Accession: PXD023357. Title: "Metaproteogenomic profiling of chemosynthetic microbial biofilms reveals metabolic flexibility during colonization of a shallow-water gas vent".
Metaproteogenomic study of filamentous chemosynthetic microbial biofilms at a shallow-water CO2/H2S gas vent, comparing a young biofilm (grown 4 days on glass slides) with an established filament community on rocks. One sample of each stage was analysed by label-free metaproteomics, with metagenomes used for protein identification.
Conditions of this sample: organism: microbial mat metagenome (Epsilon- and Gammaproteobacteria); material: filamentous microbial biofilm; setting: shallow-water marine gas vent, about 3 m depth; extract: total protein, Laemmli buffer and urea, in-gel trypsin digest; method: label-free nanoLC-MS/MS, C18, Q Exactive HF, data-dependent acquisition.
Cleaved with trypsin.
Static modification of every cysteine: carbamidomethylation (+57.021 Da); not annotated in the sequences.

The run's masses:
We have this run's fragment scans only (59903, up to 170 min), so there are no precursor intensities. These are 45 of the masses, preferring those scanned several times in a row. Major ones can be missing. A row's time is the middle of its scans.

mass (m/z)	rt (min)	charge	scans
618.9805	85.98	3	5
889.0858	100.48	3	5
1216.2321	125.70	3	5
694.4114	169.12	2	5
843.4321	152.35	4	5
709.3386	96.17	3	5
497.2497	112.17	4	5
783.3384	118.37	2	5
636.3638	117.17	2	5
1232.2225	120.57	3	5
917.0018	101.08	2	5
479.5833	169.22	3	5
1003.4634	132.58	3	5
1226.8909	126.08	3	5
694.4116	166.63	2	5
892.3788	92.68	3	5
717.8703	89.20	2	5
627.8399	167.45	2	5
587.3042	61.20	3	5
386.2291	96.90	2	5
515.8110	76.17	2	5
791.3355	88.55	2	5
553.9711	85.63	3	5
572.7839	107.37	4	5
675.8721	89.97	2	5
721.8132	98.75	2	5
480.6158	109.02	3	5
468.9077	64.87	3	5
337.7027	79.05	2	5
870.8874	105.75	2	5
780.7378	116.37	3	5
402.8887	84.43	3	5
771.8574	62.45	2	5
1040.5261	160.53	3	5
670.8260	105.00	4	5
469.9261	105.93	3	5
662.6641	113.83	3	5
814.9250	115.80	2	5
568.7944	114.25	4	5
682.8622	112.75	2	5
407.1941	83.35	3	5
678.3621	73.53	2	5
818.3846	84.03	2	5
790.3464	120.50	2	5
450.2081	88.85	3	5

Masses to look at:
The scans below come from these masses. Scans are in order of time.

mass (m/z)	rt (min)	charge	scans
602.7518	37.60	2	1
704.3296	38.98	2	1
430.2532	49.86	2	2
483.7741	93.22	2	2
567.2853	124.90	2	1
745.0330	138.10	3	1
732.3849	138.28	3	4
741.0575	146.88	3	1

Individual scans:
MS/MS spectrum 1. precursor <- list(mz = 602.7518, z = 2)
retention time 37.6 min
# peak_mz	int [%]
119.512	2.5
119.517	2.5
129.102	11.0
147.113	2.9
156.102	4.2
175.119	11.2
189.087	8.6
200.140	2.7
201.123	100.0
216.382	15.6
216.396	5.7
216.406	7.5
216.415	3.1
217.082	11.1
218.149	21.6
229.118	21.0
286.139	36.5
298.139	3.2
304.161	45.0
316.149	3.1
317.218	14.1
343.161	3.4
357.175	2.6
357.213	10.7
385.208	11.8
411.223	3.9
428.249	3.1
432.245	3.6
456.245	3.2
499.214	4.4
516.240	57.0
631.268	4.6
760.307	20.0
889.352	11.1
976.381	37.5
Ions assigned: y1 175.119, y2 304.161, y4 516.240, y5 631.268, y6 760.307, y7 889.352, y8 976.381, b2 229.118, b3 316.149, y4-NH3 499.214, b3-H2O 298.139, a2 201.123, SE-CO internal 189.087, SE internal 217.082
Best hit: DISEEDPDER, 99%

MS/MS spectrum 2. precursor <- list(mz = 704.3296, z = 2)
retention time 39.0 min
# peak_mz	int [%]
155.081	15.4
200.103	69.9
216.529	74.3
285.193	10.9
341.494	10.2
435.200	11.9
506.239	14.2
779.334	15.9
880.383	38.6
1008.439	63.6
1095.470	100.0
Ions assigned: y3 435.200, y4 506.239, b2 200.103
Best hit: QADMDALRAEMR picked at isotope +1, 50%

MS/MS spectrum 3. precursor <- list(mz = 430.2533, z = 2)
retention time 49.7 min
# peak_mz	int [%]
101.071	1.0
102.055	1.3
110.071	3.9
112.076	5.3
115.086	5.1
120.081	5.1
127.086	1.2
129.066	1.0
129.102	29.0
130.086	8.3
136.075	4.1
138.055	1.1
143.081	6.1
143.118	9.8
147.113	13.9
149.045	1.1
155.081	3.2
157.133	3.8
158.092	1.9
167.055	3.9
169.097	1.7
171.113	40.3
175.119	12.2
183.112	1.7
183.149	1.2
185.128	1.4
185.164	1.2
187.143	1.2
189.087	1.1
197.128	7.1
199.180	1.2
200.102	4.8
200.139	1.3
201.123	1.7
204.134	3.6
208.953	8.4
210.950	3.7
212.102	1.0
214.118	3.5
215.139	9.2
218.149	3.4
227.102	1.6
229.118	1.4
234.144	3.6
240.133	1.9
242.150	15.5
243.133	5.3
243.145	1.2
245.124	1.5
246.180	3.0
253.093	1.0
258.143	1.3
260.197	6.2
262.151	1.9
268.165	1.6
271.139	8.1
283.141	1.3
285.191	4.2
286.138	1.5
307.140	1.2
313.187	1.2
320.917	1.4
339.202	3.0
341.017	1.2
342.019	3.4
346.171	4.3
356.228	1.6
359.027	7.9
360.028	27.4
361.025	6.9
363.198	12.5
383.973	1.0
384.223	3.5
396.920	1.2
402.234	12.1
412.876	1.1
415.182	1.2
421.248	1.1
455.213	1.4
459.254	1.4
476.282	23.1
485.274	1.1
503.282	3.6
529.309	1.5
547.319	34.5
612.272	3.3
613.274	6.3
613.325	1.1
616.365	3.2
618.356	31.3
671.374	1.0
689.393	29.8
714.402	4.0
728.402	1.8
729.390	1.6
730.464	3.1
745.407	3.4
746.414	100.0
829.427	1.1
Ions assigned: y1 175.119, y2 262.151, y3 363.198, y4 476.282, y5 547.319, y6 618.356, y7 689.393, y8 746.414, b2 171.113, b3 242.150, b4 313.187, b5 384.223, y1-NH3 158.092, y2-NH3 245.124, y3-NH3 346.171, y4-NH3 459.254, y5-H2O 529.309, y8-H2O 728.402, y8-NH3 729.390, a2 143.118, a4 285.191, a5 356.228, precursor-H2O²⁺ 421.248, GA-CO internal 101.071, AA-CO internal 115.086, GA internal 129.066, AA internal 143.081, AL-CO internal 157.133, AL internal 185.128, LT-CO internal 187.143, TS internal 189.087, LT-H2O internal 197.128, GAA internal 200.102, AAA internal 214.118, LT internal 215.139, GAAA internal 271.139
Best hit: IGAAALTSR, 99%

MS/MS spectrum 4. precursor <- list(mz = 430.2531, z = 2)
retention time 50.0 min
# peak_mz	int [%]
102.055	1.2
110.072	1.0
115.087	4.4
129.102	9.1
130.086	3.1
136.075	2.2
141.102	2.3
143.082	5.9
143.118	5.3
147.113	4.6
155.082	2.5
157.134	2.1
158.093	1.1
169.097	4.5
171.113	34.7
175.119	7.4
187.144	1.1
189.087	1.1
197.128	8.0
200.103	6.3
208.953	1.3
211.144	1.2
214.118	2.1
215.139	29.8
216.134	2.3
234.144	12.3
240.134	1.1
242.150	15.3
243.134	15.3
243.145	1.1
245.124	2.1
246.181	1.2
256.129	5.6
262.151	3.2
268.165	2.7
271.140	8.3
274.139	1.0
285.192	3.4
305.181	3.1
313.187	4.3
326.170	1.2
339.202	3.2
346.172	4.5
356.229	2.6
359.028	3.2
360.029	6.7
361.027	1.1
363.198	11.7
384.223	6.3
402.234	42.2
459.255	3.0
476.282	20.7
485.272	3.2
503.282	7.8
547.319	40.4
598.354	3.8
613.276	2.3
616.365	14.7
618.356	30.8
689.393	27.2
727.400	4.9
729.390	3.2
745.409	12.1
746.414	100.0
The same precursor as scan 3 and at about the same time. Shared peaks include that scan's y1, y2, y3, y4, y5, y6, y7 and y8.
Ions assigned: y1 175.119, y2 262.151, y3 363.198, y4 476.282, y5 547.319, y6 618.356, y7 689.393, y8 746.414, b2 171.113, b3 242.150, b4 313.187, b5 384.223, b7 598.354, y1-NH3 158.093, y2-NH3 245.124, y3-NH3 346.172, y4-NH3 459.255, y8-NH3 729.390, a2 143.118, a4 285.192, a5 356.229, AA-CO internal 115.087, AA internal 143.082, LT-CO internal 187.144, TS internal 189.087, LT-H2O internal 197.128, GAA internal 200.103, AAA internal 214.118, LT internal 215.139, GAAA internal 271.140
Best hit: IGAAALTSR, 99%

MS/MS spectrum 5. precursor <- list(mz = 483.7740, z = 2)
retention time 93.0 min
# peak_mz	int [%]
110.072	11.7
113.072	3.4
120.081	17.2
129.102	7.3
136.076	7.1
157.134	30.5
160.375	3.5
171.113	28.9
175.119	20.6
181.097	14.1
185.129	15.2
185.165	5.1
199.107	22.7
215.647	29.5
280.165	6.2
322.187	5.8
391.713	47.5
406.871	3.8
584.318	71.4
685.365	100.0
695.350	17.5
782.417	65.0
Ions assigned: y1 175.119, y2 322.187, y4 584.318, y5 685.365, y6 782.417, y6²⁺ 391.713, b2 185.129, a2 157.134, PT-CO internal 171.113, PT-H2O internal 181.097, PT internal 199.107, Imm-F 120.081, Imm-Y 136.076
Best hit: LAPTVYFR, 90%

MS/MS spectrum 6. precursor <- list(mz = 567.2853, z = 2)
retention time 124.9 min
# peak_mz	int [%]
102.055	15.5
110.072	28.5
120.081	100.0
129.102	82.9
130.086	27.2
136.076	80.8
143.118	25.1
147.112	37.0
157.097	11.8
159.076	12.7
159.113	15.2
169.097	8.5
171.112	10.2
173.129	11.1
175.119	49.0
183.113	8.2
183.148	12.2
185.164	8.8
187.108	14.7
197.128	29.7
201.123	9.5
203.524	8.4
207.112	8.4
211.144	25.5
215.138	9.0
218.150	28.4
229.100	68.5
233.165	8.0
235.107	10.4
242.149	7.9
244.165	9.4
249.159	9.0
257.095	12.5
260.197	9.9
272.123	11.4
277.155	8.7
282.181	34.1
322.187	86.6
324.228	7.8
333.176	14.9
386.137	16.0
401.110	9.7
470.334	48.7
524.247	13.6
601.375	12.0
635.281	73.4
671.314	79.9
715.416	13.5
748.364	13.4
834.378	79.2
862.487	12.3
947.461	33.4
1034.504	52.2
Ions assigned: y1 175.119, y2 322.187, y4 524.247, y5 671.314, y6 834.378, y7 947.461, y8 1034.504, b2 187.108, b2-H2O 169.097, b3-H2O 282.181, a2 159.113, SL-CO internal 173.129, SL-H2O internal 183.113, SL internal 201.123, FS-CO internal 207.112, FS internal 235.107, LY-CO internal 249.159, LY internal 277.155, Imm-F 120.081, Imm-Y 136.076
Best hit: VSLYFSDFR, 99%

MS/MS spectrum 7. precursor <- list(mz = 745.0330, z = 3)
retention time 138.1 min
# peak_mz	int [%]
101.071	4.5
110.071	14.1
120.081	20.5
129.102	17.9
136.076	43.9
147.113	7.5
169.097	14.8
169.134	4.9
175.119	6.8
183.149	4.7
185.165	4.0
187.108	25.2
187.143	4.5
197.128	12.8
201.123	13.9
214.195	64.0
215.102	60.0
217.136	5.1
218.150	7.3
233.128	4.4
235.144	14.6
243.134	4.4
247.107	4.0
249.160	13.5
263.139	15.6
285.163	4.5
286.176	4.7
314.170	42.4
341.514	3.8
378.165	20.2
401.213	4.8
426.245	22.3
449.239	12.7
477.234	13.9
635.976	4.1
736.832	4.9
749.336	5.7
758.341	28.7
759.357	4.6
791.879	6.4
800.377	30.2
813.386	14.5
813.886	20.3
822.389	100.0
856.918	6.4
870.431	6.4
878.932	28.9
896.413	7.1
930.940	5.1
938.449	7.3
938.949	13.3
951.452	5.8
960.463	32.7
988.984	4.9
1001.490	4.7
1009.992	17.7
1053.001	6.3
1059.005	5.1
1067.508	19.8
Ions assigned: y1 147.113, y2 218.150, y15²⁺ 822.389, y16²⁺ 878.932, y17²⁺ 960.463, y18²⁺ 1009.992, y19²⁺ 1067.508, b2 215.102, b3 314.170, b4 477.234, y1-H2O 129.102, y2-NH3 201.123, y15-H2O²⁺ 813.386, y17-H2O²⁺ 951.452, y18-NH3²⁺ 1001.490, y19-NH3²⁺ 1059.005, a2 187.108, a3 286.176, a4 449.239, PV-CO internal 169.134, PV internal 197.128, VY-CO internal 235.144, VY internal 263.139, DVY internal 378.165, Imm-H 110.071, Imm-F 120.081, Imm-Y 136.076, y15-H2O²⁺ M+1 813.886
Best hit: VDVYIPVSVSTEGFFVTHAK, carrying a calcium ion in place of two protons (+37.947 Da) at an undetermined site, 40%

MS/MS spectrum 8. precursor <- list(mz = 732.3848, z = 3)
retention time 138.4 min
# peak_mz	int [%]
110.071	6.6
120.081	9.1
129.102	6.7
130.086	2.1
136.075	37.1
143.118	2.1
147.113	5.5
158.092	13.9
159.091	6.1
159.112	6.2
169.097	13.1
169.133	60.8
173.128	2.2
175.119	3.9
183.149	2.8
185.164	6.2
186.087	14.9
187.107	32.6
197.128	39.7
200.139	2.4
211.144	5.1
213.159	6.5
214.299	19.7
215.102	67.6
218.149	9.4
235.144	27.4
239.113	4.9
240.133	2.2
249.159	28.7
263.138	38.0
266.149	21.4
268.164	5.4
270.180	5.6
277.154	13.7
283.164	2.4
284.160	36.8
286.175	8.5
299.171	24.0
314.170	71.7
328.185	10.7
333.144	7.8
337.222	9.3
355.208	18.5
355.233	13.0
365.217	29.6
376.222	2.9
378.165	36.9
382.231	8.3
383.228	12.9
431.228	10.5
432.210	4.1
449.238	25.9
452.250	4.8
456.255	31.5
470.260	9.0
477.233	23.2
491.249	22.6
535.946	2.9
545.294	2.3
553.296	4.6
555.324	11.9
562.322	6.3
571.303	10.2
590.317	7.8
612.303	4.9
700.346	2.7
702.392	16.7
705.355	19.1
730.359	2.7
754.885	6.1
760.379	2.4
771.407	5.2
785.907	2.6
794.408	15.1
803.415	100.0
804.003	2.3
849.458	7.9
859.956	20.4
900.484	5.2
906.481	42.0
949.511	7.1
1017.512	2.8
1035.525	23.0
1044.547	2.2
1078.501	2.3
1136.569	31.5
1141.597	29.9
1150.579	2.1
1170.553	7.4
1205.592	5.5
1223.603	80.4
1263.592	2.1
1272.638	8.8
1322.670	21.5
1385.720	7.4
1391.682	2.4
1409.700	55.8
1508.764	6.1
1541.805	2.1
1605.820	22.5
Ions assigned: y1 147.113, y2 218.149, y3 355.208, y4 456.255, y5 555.324, y6 702.392, y7 849.458, y8 906.481, y9 1035.525, y10 1136.569, y11 1223.603, y11²⁺ 612.303, y12 1322.670, y13 1409.700, y13²⁺ 705.355, y14 1508.764, y14²⁺ 754.885, y15 1605.820, y15²⁺ 803.415, y16²⁺ 859.956, b2 215.102, b3 314.170, b4 477.233, b5 590.317, y1-H2O 129.102, y1-NH3 130.086, y2-H2O 200.139, y9-H2O 1017.512, y11-H2O 1205.592, y13-H2O 1391.682, y15-H2O²⁺ 794.408, a2 187.107, a3 286.175, a4 449.238, a5 562.322, PV-CO internal 169.133, IP-CO internal 183.149, PV internal 197.128, IP internal 211.144, VY-CO internal 235.144, TH internal 239.113, YI-CO internal 249.159, VY internal 263.138, PVS-H2O internal 266.149, YI internal 277.154, PVS internal 284.160, VYI internal 376.222, DVY internal 378.165, PVSV internal 383.228, PVSVS internal 470.260, DVYI internal 491.249, PVSVST internal 571.303, Imm-H 110.071, Imm-F 120.081, Imm-Y 136.075
Best hit: VDVYIPVSVSTEGFFVTHAK, 99%

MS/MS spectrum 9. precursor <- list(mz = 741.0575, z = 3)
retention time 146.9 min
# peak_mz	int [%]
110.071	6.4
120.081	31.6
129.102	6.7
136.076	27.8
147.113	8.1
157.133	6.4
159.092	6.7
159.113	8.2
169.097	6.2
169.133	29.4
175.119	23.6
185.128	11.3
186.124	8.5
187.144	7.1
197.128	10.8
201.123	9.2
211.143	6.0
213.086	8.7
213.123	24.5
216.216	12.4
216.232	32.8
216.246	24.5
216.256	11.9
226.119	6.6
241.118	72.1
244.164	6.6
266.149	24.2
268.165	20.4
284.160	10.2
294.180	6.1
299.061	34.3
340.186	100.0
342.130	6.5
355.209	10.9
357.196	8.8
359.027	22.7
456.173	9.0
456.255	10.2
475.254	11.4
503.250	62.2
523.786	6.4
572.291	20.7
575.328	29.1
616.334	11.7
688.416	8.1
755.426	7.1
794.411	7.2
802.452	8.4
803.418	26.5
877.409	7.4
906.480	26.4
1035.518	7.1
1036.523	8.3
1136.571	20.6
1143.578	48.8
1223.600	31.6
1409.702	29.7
Compared with scan 8, the neutral mass is about 26.02 Da heavier. The peaks in common include that scan's y3, y4, y8, y9, y10, y11, y13 and y15²⁺. Shifted by that mass: that scan's b2 to 241.118, b3 to 340.186, b4 to 503.250, b5 to 616.334.
Ions assigned: y1 147.113, y3 355.209, y4 456.255, y8 906.480, y9 1035.518, y10 1136.571, y11 1223.600, y13 1409.702, y15²⁺ 803.418, b2 241.118, b3 340.186, b4 503.250, b5 616.334, y1-H2O 129.102, y2-NH3 201.123, y15-H2O²⁺ 794.411, a2 213.123, a4 475.254, PV-CO internal 169.133, PV internal 197.128, IP internal 211.143, PVS-H2O internal 266.149, PVS internal 284.160, Imm-H 110.071, Imm-F 120.081, Imm-Y 136.076, y9 M+1 1036.523
Best hit: [Delta:H(2)C(2)]-VDVYIPVSVSTEGFFVTHAK, 90%

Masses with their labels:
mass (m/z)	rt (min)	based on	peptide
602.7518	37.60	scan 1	DISEEDPDER
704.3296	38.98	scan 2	QADMDALRAEMR picked at isotope +1 (uncertain)
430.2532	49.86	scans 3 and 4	IGAAALTSR
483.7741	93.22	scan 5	LAPTVYFR
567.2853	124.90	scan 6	VSLYFSDFR
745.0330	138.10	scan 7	VDVYIPVSVSTEGFFVTHAK + a calcium ion in place of two protons (+37.947 Da) (site open) (only a guess)
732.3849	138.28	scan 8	VDVYIPVSVSTEGFFVTHAK
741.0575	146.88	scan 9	[Delta:H(2)C(2)]-VDVYIPVSVSTEGFFVTHAK